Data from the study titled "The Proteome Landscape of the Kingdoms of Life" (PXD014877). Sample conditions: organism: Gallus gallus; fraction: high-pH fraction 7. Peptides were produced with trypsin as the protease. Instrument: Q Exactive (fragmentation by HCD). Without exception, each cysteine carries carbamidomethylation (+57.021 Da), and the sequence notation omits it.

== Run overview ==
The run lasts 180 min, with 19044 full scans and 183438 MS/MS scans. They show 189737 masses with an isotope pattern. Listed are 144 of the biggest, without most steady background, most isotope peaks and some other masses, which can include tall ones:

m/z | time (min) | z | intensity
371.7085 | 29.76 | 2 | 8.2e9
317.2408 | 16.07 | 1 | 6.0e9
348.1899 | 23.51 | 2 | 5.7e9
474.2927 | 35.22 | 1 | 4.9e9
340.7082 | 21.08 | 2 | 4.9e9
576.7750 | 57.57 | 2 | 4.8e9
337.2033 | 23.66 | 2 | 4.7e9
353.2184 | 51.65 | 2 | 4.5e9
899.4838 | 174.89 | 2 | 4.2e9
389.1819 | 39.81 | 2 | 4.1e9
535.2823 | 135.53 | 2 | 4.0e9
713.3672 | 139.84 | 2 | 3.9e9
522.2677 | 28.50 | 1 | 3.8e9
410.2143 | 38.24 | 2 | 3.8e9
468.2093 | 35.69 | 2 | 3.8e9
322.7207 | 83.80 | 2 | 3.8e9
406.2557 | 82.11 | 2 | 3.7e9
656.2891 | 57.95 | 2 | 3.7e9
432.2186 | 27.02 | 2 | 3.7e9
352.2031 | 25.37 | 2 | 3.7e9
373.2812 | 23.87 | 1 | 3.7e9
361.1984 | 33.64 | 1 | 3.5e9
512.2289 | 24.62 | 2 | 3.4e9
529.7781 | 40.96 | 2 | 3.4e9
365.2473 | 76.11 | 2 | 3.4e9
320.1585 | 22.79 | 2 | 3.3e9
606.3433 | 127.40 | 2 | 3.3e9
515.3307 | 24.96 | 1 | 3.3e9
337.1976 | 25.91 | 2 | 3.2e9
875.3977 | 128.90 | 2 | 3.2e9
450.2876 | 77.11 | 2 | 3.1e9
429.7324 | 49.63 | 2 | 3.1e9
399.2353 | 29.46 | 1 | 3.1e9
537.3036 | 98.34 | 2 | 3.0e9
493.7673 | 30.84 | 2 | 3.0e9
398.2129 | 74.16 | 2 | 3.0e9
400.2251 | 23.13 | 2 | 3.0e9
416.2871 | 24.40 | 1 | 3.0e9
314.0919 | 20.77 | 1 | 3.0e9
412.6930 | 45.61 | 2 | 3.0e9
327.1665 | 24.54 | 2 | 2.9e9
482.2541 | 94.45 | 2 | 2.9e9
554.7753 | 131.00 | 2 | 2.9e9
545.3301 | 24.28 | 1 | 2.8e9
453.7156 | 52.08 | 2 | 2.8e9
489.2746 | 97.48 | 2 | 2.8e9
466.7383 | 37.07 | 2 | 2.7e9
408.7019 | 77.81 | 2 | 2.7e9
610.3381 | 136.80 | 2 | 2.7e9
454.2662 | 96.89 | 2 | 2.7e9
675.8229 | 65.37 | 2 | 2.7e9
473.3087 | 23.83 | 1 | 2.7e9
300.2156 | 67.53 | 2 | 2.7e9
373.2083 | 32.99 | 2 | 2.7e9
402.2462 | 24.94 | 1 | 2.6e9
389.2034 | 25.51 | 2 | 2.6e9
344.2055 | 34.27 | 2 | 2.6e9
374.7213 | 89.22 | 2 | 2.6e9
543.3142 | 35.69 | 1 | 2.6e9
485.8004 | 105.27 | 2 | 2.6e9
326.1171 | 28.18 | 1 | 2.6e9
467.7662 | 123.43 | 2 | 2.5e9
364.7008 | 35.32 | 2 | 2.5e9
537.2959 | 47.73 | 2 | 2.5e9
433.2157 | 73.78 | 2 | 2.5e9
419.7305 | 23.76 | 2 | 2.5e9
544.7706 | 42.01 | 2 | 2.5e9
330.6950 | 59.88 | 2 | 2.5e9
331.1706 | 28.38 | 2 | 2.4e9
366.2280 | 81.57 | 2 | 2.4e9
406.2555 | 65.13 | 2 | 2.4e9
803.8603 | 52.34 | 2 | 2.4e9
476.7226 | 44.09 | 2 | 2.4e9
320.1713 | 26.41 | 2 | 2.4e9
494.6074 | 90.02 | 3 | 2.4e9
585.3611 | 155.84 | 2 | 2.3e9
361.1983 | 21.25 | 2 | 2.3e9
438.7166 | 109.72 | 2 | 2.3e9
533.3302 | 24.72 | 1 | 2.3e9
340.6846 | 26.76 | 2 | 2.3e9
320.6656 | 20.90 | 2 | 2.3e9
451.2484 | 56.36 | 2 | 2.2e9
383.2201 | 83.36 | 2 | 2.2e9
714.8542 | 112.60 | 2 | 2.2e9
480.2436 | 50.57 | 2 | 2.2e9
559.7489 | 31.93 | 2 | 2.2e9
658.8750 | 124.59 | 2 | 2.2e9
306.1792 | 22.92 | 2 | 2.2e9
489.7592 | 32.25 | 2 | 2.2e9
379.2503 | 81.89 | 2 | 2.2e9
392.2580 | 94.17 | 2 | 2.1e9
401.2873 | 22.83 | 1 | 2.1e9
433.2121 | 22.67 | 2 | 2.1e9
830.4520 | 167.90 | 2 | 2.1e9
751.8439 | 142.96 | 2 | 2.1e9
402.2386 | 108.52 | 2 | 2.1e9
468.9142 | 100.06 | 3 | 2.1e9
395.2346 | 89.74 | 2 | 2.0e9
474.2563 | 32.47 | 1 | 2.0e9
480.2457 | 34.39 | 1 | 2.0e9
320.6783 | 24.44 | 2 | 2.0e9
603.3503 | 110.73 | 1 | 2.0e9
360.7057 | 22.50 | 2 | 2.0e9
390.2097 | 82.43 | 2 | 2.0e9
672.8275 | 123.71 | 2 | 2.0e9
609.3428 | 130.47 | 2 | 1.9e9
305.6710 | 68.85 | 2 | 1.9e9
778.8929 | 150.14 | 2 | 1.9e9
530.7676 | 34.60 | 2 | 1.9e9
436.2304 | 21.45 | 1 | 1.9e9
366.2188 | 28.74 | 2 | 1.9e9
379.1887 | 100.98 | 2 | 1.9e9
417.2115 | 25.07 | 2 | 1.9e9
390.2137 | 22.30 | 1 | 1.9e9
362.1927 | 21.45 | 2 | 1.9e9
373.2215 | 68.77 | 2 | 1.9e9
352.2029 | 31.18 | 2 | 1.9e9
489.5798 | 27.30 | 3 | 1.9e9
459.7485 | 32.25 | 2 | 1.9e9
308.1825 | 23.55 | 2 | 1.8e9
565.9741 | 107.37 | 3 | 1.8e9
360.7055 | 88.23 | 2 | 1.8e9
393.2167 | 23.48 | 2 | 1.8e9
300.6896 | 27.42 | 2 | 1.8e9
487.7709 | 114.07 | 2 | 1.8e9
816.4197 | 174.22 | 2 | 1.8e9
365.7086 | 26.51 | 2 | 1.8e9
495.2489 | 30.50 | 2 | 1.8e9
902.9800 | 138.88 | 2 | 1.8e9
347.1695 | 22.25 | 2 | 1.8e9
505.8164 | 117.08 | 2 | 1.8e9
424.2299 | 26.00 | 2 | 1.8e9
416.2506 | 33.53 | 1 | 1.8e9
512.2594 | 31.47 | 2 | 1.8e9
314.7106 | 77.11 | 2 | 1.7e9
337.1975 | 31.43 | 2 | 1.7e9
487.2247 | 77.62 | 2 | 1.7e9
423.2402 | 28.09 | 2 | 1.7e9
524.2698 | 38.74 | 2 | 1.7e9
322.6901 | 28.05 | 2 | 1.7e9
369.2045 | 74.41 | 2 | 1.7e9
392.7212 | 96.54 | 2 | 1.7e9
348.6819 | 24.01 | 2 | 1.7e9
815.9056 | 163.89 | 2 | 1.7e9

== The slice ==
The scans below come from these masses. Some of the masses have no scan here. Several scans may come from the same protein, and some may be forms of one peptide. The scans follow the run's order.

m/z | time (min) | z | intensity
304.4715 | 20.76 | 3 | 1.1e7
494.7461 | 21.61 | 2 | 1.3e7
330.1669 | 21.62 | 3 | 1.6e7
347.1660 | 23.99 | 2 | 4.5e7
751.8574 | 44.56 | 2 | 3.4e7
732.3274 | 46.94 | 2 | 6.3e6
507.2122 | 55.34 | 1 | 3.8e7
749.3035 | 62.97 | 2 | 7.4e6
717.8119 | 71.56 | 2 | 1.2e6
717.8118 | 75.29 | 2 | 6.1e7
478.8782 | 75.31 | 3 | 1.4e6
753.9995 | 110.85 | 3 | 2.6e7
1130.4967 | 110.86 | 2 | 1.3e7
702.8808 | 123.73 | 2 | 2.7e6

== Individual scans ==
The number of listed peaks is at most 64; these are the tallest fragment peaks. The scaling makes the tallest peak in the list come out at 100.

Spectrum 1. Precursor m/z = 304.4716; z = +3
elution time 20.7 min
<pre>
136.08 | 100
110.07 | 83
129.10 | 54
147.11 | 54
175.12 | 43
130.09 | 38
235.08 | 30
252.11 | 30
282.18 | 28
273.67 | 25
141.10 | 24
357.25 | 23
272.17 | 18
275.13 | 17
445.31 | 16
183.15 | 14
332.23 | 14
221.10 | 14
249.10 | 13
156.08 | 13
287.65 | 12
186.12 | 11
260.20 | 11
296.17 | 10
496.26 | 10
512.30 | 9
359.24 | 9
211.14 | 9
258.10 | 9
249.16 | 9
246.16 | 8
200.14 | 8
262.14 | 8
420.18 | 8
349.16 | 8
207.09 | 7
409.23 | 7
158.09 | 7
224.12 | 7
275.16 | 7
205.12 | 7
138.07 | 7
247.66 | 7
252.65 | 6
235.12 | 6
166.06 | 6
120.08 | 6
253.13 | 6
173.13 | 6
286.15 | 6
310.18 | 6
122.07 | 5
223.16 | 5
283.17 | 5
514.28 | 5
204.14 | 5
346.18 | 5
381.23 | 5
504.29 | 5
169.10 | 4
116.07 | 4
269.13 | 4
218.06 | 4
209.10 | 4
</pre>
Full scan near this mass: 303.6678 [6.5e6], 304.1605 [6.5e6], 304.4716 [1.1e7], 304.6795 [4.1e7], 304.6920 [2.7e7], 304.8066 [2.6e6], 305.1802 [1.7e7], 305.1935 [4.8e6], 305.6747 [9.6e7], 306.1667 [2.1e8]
First choice: HHYPDDK
Reliability: 0.55
Also possible: none
Protein: BUD13 homolog (BUD13, A0A8V1A3Q5), if the peptide is right
Interpreted peaks:
136.08 → Imm-Y
110.07 → Imm-H
129.10 → y(1)-H2O
147.11 → y(1)
130.09 → y(1)-NH3
275.13 → b(2)
262.14 → y(2)
420.18 → b(3)-H2O
138.07 → b(2)++

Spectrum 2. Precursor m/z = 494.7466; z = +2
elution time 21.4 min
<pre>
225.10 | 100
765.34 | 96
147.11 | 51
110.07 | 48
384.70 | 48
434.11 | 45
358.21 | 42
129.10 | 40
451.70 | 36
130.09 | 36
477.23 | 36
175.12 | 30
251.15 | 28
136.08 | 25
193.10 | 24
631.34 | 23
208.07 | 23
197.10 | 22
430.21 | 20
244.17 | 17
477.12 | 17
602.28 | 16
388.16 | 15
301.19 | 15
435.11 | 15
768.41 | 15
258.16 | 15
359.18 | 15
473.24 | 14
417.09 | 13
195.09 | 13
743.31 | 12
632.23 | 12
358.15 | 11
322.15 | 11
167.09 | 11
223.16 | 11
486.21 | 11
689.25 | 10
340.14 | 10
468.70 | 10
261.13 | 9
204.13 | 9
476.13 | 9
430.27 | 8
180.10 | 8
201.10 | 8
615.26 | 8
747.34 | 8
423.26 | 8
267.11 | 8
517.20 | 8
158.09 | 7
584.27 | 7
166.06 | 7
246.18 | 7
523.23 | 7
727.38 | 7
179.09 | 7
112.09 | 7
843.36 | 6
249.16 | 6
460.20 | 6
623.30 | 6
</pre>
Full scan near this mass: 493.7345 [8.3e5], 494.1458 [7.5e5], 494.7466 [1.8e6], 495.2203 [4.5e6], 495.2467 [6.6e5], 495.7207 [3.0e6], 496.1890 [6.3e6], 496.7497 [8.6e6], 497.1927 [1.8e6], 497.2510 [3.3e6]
First choice: GYHEQQVK
Reliability: 0.95
Also possible: none
Protein: Telomere-associated protein RIF1 (RIF1, E1C2U2)
Interpreted peaks:
147.11 → y(1)
110.07 → Imm-H
384.70 → y(6)++
129.10 → y(1)-H2O
130.09 → y(1)-NH3
136.08 → Imm-Y
193.10 → a(2)
631.34 → y(5)
768.41 → y(6)
743.31 → b(6)
358.15 → b(3)
340.14 → b(3)-H2O
615.26 → b(5)
246.18 → y(2)
523.23 → int(HEQQ)

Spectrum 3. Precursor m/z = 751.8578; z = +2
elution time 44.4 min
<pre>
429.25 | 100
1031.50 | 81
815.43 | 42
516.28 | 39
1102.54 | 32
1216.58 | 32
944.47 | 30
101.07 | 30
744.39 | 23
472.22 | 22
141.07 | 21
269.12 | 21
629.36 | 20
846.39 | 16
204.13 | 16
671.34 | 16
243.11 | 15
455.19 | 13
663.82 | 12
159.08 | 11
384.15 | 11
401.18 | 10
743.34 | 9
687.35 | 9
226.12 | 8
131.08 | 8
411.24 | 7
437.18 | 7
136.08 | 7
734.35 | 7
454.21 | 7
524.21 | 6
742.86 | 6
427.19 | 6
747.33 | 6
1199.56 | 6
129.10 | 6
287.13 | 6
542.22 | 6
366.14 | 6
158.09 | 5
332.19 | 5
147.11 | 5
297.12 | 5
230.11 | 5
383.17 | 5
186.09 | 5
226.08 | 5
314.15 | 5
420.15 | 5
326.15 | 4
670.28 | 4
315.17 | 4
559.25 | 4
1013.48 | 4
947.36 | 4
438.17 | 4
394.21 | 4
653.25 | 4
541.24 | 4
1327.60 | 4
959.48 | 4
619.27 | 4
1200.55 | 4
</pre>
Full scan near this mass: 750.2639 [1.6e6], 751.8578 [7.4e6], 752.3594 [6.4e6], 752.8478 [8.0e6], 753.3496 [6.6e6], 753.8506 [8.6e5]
First choice: GTQNASEADLSPQGK
Reliability: 0.99
Also possible: none
Protein: BUD13 homolog (BUD13, A0A8V1A3Q5)
Interpreted peaks:
429.25 → y(4)
1031.50 → y(10)
815.43 → y(8)
516.28 → y(5)
1102.54 → y(11)
1216.58 → y(12)
944.47 → y(9)
101.07 → Imm-Q
744.39 → y(7)
472.22 → b(5)
141.07 → b(2)-H2O
269.12 → b(3)-H2O
629.36 → y(6)
204.13 → y(2)
243.11 → int(QN)
455.19 → b(5)-NH3
663.82 → y(13)-H2O++
159.08 → b(2)
384.15 → b(4)-NH3
401.18 → b(4)
743.34 → precursor-NH3++
226.12 → int(PQ)
131.08 → a(2)
411.24 → y(4)-H2O
454.21 → b(5)-H2O
742.86 → precursor-H2O++
1199.56 → y(12)-NH3
129.10 → y(1)-H2O
287.13 → b(3)
542.22 → b(6)-NH3
158.09 → int(NA-CO)
332.19 → y(3)
147.11 → y(1)
230.11 → int(TQ)
383.17 → b(4)-H2O
186.09 → int(NA)
314.15 → int(QNA)
670.28 → b(7)-H2O
315.17 → y(3)-NH3
559.25 → b(6)
541.24 → b(6)-H2O
Likely also present: DTTNNIVQDGNGEK (2+, m/z 752.85): y(6) 619.27, y(7) 747.33, y(8) 846.39, y(9) 959.48

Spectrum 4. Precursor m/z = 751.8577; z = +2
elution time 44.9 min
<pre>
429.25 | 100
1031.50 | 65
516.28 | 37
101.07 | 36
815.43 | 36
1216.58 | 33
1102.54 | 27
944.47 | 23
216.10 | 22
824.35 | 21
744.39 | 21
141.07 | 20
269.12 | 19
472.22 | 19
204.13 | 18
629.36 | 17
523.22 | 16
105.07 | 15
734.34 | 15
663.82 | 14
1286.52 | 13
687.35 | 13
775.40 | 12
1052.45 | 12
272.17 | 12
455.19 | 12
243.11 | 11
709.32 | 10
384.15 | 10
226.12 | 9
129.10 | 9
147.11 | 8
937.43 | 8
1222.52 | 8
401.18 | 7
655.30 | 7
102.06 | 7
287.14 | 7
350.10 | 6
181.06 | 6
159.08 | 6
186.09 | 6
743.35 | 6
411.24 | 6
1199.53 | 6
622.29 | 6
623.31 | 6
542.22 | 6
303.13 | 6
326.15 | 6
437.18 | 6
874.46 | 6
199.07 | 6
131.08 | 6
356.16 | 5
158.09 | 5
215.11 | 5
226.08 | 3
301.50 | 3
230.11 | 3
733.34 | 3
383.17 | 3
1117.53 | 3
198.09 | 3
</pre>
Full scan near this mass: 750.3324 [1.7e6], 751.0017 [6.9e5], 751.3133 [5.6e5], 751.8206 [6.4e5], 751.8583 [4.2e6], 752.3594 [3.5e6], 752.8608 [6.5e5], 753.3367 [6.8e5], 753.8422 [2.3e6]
Same precursor as scan 3. The peaks in common include that scan's y(5), y(6), y(7), y(8), y(9), y(10), y(11) and y(12).
First choice: GTQNASEADLSPQGK
Reliability: 0.99
Also possible: none
Protein: BUD13 homolog (BUD13, A0A8V1A3Q5)
Interpreted peaks:
429.25 → y(4)
1031.50 → y(10)
516.28 → y(5)
101.07 → Imm-Q
815.43 → y(8)
1216.58 → y(12)
1102.54 → y(11)
944.47 → y(9)
744.39 → y(7)
141.07 → b(2)-H2O
269.12 → b(3)-H2O
472.22 → b(5)
204.13 → y(2)
629.36 → y(6)
663.82 → y(13)-H2O++
455.19 → b(5)-NH3
243.11 → int(QN)
384.15 → b(4)-NH3
226.12 → int(PQ)
129.10 → y(1)-H2O
147.11 → y(1)
401.18 → b(4)
102.06 → Imm-E
287.14 → b(3)
159.08 → b(2)
186.09 → int(NA)
743.35 → precursor-NH3++
411.24 → y(4)-H2O
542.22 → b(6)-NH3
131.08 → a(2)
158.09 → int(NA-CO)
215.11 → int(QN-CO)
230.11 → int(TQ)
383.17 → b(4)-H2O

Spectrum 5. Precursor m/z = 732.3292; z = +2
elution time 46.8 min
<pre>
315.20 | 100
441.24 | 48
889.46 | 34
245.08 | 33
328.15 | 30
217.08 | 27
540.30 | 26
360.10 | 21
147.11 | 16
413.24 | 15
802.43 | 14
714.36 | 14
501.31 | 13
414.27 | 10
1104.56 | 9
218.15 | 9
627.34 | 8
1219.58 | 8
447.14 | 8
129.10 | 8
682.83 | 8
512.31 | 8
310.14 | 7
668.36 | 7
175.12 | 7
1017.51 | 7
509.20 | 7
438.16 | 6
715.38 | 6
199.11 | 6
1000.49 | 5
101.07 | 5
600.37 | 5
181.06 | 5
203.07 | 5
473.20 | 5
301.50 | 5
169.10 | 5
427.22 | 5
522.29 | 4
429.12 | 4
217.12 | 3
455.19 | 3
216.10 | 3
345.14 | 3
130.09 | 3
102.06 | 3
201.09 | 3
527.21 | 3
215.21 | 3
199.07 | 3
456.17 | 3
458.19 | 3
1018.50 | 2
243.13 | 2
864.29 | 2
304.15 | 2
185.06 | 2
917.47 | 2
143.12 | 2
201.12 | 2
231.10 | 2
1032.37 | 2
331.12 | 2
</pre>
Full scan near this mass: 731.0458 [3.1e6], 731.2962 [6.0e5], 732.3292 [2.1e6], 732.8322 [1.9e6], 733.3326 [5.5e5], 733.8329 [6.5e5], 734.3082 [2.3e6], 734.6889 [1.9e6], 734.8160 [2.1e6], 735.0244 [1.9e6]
First choice: DEDSQSSDVSVPAK
Reliability: 0.99
Also possible: none
Protein: BUD13 homolog (BUD13, A0A8V1A3Q5)
Interpreted peaks:
315.20 → y(3)
889.46 → y(9)
245.08 → b(2)
217.08 → a(2)
360.10 → b(3)
147.11 → y(1)
802.43 → y(8)
501.31 → y(5)
414.27 → y(4)
1104.56 → y(11)
218.15 → y(2)
1219.58 → y(12)
447.14 → b(4)
129.10 → y(1)-H2O
1017.51 → y(10)
1000.49 → y(10)-NH3
101.07 → Imm-Q
600.37 → y(6)
203.07 → int(DS)
169.10 → int(PA)
429.12 → b(4)-H2O
216.10 → int(SQ)
130.09 → y(1)-NH3
102.06 → Imm-E
864.29 → b(8)
185.06 → int(DS-H2O)
201.12 → y(2)-NH3
1032.37 → b(10)-H2O
331.12 → int(DSQ)

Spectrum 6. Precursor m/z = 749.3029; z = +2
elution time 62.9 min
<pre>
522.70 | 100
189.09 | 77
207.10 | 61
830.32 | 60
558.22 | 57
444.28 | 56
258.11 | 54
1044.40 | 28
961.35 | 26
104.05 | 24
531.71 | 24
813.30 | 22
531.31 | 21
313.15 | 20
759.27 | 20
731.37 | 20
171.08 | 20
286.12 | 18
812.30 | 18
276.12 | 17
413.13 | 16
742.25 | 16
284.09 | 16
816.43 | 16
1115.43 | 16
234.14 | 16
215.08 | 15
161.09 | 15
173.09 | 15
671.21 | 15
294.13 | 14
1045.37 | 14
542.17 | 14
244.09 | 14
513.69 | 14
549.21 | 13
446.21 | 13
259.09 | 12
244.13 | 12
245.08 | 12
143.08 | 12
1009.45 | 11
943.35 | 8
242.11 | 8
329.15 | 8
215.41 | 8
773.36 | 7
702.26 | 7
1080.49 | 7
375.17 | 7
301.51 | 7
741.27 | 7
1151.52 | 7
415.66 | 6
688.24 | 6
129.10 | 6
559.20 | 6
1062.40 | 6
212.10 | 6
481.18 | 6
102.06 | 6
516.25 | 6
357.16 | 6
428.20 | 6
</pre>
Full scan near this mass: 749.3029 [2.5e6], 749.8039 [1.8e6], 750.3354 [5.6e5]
First choice: QGDEEEAAMTAASTS
Reliability: 0.99
Also possible: none
Protein: RETREG1-3/ARL6IP-like N-terminal reticulon-homology domain-containing protein (FAM134A, A0A8V0ZJY0)
Interpreted peaks:
189.09 → y(2)-H2O
207.10 → y(2)
830.32 → b(8)
1044.40 → b(10)-H2O
961.35 → b(9)
104.05 → Imm-M
813.30 → b(8)-NH3
759.27 → b(7)
812.30 → b(8)-H2O
276.12 → y(3)-H2O
413.13 → b(4)-NH3
742.25 → b(7)-NH3
284.09 → b(3)-NH3
1115.43 → b(11)-H2O
173.09 → int(TA)
671.21 → b(6)-NH3
294.13 → y(3)
1045.37 → b(10)-NH3
542.17 → b(5)-NH3
259.09 → int(EE)
244.13 → int(TAA)
245.08 → int(DE)
143.08 → int(AA)
943.35 → b(9)-H2O
375.17 → int(AAMT)
741.27 → b(7)-H2O
688.24 → b(6)
559.20 → b(5)
1062.40 → b(10)
102.06 → Imm-E

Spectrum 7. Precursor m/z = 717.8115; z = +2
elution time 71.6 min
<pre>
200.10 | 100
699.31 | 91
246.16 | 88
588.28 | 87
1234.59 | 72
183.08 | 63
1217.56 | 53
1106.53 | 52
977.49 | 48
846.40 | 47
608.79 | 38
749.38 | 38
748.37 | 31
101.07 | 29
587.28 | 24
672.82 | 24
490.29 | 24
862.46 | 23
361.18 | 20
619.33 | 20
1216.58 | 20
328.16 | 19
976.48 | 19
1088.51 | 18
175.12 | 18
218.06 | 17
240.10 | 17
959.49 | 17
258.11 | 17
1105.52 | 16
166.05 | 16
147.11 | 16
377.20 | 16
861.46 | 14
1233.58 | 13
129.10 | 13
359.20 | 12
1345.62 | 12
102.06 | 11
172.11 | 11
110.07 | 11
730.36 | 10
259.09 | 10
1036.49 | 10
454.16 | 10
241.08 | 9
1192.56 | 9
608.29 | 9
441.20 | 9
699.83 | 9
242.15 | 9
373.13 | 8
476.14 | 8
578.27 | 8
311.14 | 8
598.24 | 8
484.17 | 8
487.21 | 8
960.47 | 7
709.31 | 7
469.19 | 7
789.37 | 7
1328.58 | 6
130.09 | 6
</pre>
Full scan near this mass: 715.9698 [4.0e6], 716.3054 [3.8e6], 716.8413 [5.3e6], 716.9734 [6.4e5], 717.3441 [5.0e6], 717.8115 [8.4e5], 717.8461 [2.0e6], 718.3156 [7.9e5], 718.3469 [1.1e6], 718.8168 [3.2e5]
First choice: GCEEIGALEDGER
Reliability: 0.90
Also possible: none
Protein: Telomere-associated protein RIF1 (RIF1, E1C2U2)
Interpreted peaks:
1217.56 → y(11)
846.40 → y(8)
361.18 → y(3)
1088.51 → y(10)
175.12 → y(1)
218.06 → b(2)
959.49 → y(9)
102.06 → Imm-E
476.14 → b(4)
789.37 → y(7)
Likely also present: AQQEDIEELETK (2+, m/z 716.84): y(1) 147.11, b(2) 200.10, b(3) 328.16, y(3) 377.20, y(4) 490.29, y(5) 619.33, y(6) 748.37, y(7) 861.46, y(8) 976.48, y(9) 1105.52, y(10) 1233.58

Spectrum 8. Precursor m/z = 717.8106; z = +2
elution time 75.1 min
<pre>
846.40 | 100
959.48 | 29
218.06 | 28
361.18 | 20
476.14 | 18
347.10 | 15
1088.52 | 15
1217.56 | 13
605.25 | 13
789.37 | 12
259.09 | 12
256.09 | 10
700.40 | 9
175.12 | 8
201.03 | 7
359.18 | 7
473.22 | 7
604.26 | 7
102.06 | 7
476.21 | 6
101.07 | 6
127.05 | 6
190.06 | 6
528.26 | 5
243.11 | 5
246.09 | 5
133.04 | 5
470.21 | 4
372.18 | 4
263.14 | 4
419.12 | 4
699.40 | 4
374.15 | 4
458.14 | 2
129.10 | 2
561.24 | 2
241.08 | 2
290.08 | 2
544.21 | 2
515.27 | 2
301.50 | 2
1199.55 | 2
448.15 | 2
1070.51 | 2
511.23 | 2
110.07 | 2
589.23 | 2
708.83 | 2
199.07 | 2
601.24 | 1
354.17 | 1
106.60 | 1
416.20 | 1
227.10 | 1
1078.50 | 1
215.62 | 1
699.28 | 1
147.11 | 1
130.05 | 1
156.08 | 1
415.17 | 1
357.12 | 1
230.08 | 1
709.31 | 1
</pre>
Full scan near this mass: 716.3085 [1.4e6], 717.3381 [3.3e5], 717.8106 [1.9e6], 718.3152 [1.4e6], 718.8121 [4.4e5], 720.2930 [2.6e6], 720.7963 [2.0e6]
The same precursor as scan 7, but 4 min later. Shared peaks include that scan's b(4), y(1), y(3), y(7), y(8), y(9), y(10) and y(11).
First choice: GCEEIGALEDGER
Reliability: 0.99
Also possible: none
Protein: Telomere-associated protein RIF1 (RIF1, E1C2U2)
Interpreted peaks:
846.40 → y(8)
959.48 → y(9)
218.06 → b(2)
361.18 → y(3)
476.14 → b(4)
347.10 → b(3)
1088.52 → y(10)
1217.56 → y(11)
605.25 → y(5)
789.37 → y(7)
259.09 → int(EE)
175.12 → y(1)
102.06 → Imm-E
476.21 → y(4)
190.06 → a(2)
133.04 → Imm-C(cam)
372.18 → int(EEI)
419.12 → int(CEE)
458.14 → b(4)-H2O
561.24 → a(5)
241.08 → int(EE-H2O)
290.08 → int(CE)
1199.55 → y(11)-H2O
448.15 → a(4)
1070.51 → y(10)-H2O
589.23 → b(5)
354.17 → int(EEI-H2O)
699.28 → b(7)-H2O

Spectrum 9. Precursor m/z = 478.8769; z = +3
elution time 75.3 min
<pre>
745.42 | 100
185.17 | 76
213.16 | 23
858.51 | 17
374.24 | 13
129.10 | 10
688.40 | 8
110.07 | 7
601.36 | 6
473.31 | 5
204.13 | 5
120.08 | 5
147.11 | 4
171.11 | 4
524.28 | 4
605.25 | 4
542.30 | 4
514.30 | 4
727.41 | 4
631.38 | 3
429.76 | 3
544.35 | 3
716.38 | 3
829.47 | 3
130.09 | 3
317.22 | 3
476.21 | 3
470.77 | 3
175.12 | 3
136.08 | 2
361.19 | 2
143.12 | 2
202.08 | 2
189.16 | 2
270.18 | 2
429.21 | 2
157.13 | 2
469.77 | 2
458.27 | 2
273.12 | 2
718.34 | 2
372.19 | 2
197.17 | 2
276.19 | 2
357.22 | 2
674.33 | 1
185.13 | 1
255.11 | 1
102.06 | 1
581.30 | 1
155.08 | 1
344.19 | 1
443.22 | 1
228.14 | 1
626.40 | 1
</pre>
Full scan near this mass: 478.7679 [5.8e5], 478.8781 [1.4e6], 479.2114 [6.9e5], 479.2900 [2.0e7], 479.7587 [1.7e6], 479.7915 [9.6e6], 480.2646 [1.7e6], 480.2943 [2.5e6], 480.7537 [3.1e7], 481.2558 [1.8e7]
Same neutral mass as scan 8, at another charge and at about the same time. Recurring here: that scan's y(1), y(3), y(4) and y(5).
First choice: GCEEIGALEDGER
Reliability: 0.85
Also possible: NDMDGNDENILGK (0.10)
Different peptides fit this precursor.
Protein: Telomere-associated protein RIF1 (RIF1, E1C2U2)
Interpreted peaks (first sequence):
605.25 → y(5)
476.21 → y(4)
175.12 → y(1)
361.19 → y(3)
718.34 → y(6)
102.06 → Imm-E
Likely also present: VLGGSAVGLGK (2+, m/z 479.29): y(1) 147.11, y(2) 204.13, b(2) 213.16, b(3) 270.18, y(3) 317.22, y(4) 374.24, y(5) 473.31, y(6) 544.35, y(7) 631.38, y(8) 688.40, y(9) 745.42, y(10) 858.51

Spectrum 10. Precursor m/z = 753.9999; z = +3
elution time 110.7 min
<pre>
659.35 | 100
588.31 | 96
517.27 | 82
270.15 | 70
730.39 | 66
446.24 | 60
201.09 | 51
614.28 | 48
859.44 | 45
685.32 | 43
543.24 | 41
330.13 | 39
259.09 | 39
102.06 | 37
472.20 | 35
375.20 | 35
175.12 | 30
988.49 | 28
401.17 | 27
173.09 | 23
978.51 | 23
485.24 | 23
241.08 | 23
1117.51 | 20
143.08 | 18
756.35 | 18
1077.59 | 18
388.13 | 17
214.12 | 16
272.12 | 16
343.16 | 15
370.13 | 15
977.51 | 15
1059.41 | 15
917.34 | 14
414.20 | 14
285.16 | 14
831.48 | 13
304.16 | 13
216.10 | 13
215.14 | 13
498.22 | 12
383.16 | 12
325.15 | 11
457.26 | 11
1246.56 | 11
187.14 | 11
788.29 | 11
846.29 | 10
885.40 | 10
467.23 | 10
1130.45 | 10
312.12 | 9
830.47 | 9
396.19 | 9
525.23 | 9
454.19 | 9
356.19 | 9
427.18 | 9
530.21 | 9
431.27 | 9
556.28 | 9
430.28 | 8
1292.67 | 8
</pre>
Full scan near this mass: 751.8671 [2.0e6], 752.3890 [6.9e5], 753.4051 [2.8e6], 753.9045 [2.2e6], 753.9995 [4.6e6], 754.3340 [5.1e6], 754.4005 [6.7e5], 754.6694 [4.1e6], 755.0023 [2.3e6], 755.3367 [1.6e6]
First choice: AEEAAAAAAEEEEEEAAAAAAER
Reliability: 0.99
Also possible: none
Protein: RETREG1-3/ARL6IP-like N-terminal reticulon-homology domain-containing protein (FAM134A, A0A8V0ZJY0)
Interpreted peaks:
659.35 → y(7)
588.31 → y(6)
517.27 → y(5)
730.39 → y(8)
446.24 → y(4)
201.09 → b(2)
614.28 → b(7)
685.32 → b(8)
543.24 → b(6)
330.13 → b(3)
259.09 → int(EE)
102.06 → Imm-E
472.20 → b(5)
375.20 → y(3)
175.12 → y(1)
401.17 → b(4)
173.09 → a(2)
241.08 → int(EE-H2O)
1117.51 → y(11)
143.08 → int(AA)
756.35 → b(9)
388.13 → int(EEE)
214.12 → int(AAA)
272.12 → int(EAA)
343.16 → int(EAAA)
370.13 → int(EEE-H2O)
285.16 → int(AAAA)
304.16 → y(2)
383.16 → b(4)-H2O
1246.56 → y(12)
885.40 → b(10)
312.12 → b(3)-H2O
525.23 → b(6)-H2O
454.19 → b(5)-H2O

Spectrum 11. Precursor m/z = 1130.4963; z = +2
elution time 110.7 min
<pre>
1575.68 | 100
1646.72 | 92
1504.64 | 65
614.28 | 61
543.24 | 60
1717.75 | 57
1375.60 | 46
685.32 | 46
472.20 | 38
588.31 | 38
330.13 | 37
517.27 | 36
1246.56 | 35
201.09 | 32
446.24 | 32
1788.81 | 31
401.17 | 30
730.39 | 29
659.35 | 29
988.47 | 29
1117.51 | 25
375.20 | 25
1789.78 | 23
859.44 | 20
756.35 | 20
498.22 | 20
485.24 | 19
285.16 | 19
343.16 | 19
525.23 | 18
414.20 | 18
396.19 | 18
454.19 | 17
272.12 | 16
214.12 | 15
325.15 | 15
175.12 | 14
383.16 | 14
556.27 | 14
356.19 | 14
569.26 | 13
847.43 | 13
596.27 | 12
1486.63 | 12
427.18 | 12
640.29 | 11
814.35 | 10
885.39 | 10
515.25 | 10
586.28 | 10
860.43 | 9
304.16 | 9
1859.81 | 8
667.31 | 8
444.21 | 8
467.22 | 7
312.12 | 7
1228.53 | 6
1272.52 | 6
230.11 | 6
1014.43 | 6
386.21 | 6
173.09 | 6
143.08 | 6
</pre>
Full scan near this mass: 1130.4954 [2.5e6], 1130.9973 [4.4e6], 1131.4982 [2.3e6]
The same neutral mass as scan 10, in a different charge state and at about the same time. Shared peaks include scan 10's y(3), y(4), y(5), y(6), y(7), y(8), y(11) and y(12).
First choice: AEEAAAAAAEEEEEEAAAAAAER
Reliability: 0.99
Also possible: none
Protein: RETREG1-3/ARL6IP-like N-terminal reticulon-homology domain-containing protein (FAM134A, A0A8V0ZJY0)
Interpreted peaks:
1575.68 → y(15)
1646.72 → y(16)
1504.64 → y(14)
614.28 → b(7)
543.24 → b(6)
1717.75 → y(17)
1375.60 → y(13)
685.32 → b(8)
472.20 → b(5)
588.31 → y(6)
330.13 → b(3)
517.27 → y(5)
1246.56 → y(12)
201.09 → b(2)
446.24 → y(4)
1788.81 → y(18)
401.17 → b(4)
730.39 → y(8)
659.35 → y(7)
988.47 → y(10)
1117.51 → y(11)
375.20 → y(3)
756.35 → b(9)
285.16 → int(AAAA)
343.16 → int(EAAA)
525.23 → b(6)-H2O
454.19 → b(5)-H2O
272.12 → int(EAA)
214.12 → int(AAA)
175.12 → y(1)
383.16 → b(4)-H2O
596.27 → b(7)-H2O
1486.63 → y(14)-H2O
885.39 → b(10)
515.25 → a(6)
586.28 → a(7)
304.16 → y(2)
667.31 → b(8)-H2O
444.21 → a(5)
312.12 → b(3)-H2O
1272.52 → b(13)
173.09 → a(2)
143.08 → int(AA)

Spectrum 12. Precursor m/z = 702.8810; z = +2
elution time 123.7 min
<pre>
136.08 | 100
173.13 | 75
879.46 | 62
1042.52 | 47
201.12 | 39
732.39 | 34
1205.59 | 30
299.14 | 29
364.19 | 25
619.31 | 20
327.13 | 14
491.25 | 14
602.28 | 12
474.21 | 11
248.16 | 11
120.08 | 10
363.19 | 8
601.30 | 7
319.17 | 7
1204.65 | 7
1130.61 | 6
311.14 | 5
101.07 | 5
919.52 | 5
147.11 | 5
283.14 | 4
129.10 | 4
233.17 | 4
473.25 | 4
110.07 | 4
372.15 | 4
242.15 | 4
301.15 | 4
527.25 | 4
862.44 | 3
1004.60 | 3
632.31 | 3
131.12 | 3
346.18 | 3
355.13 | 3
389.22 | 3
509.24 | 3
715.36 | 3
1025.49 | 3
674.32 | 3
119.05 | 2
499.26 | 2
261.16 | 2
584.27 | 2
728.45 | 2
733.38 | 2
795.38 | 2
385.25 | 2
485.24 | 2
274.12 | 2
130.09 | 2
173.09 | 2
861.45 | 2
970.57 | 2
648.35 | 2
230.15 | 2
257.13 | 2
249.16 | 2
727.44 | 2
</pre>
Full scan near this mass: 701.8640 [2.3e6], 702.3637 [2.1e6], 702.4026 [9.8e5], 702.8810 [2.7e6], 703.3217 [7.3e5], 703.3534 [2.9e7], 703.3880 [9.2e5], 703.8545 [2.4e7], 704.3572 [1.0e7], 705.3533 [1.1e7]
First choice: TVGDLSALTASEIK
Reliability: 0.90
Also possible: none
Protein: Telomere-associated protein RIF1 (RIF1, E1C2U2)
Interpreted peaks:
173.13 → a(2)
201.12 → b(2)
1204.65 → y(12)
1130.61 → y(11)-NH3
919.52 → y(9)
147.11 → y(1)
129.10 → y(1)-H2O
130.09 → y(1)-NH3
648.35 → y(6)
230.15 → a(3)
Likely also present: SLYYFIQQDTK (2+, m/z 703.35): y(2) 248.16, y(3) 363.19, b(3) 364.19, y(4) 491.25, b(4) 527.25, y(5) 619.31, b(5) 674.32, y(6) 732.39, y(7) 879.46, y(8) 1042.52, y(9) 1205.59

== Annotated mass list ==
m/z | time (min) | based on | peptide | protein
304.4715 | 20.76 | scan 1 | HHYPDDK (uncertain) | BUD13, if the peptide is right
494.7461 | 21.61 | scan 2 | GYHEQQVK | RIF1
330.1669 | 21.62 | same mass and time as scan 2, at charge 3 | GYHEQQVK | RIF1
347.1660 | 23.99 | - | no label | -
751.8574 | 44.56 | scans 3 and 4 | GTQNASEADLSPQGK | BUD13
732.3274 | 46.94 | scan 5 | DEDSQSSDVSVPAK | BUD13
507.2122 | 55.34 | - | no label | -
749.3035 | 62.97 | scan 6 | QGDEEEAAMTAASTS | FAM134A
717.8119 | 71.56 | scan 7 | GCEEIGALEDGER | RIF1
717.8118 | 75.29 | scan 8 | GCEEIGALEDGER | RIF1
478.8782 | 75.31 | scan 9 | GCEEIGALEDGER | RIF1
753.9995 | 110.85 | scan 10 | AEEAAAAAAEEEEEEAAAAAAER | FAM134A
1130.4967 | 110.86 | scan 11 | AEEAAAAAAEEEEEEAAAAAAER | FAM134A
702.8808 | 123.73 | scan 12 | TVGDLSALTASEIK | RIF1

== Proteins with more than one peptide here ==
- Scans 2, 7, 8, 9 and 12: 3 peptides of Telomere-associated protein RIF1 (RIF1, E1C2U2). These scans cover residues 2181-2194, 2212-2219 and 2222-2234 of its 2326 residues.
- Scans 3, 4 and 5: 2 peptides of BUD13 homolog (BUD13, A0A8V1A3Q5). These scans cover residues 101-114 and 415-429 of its 783 residues. Scan 1 may belong here too.
- Scans 6, 10 and 11: 2 peptides of RETREG1-3/ARL6IP-like N-terminal reticulon-homology domain-containing protein (FAM134A, A0A8V0ZJY0). These scans cover residues 7-29 and 545-559 of its 559 residues.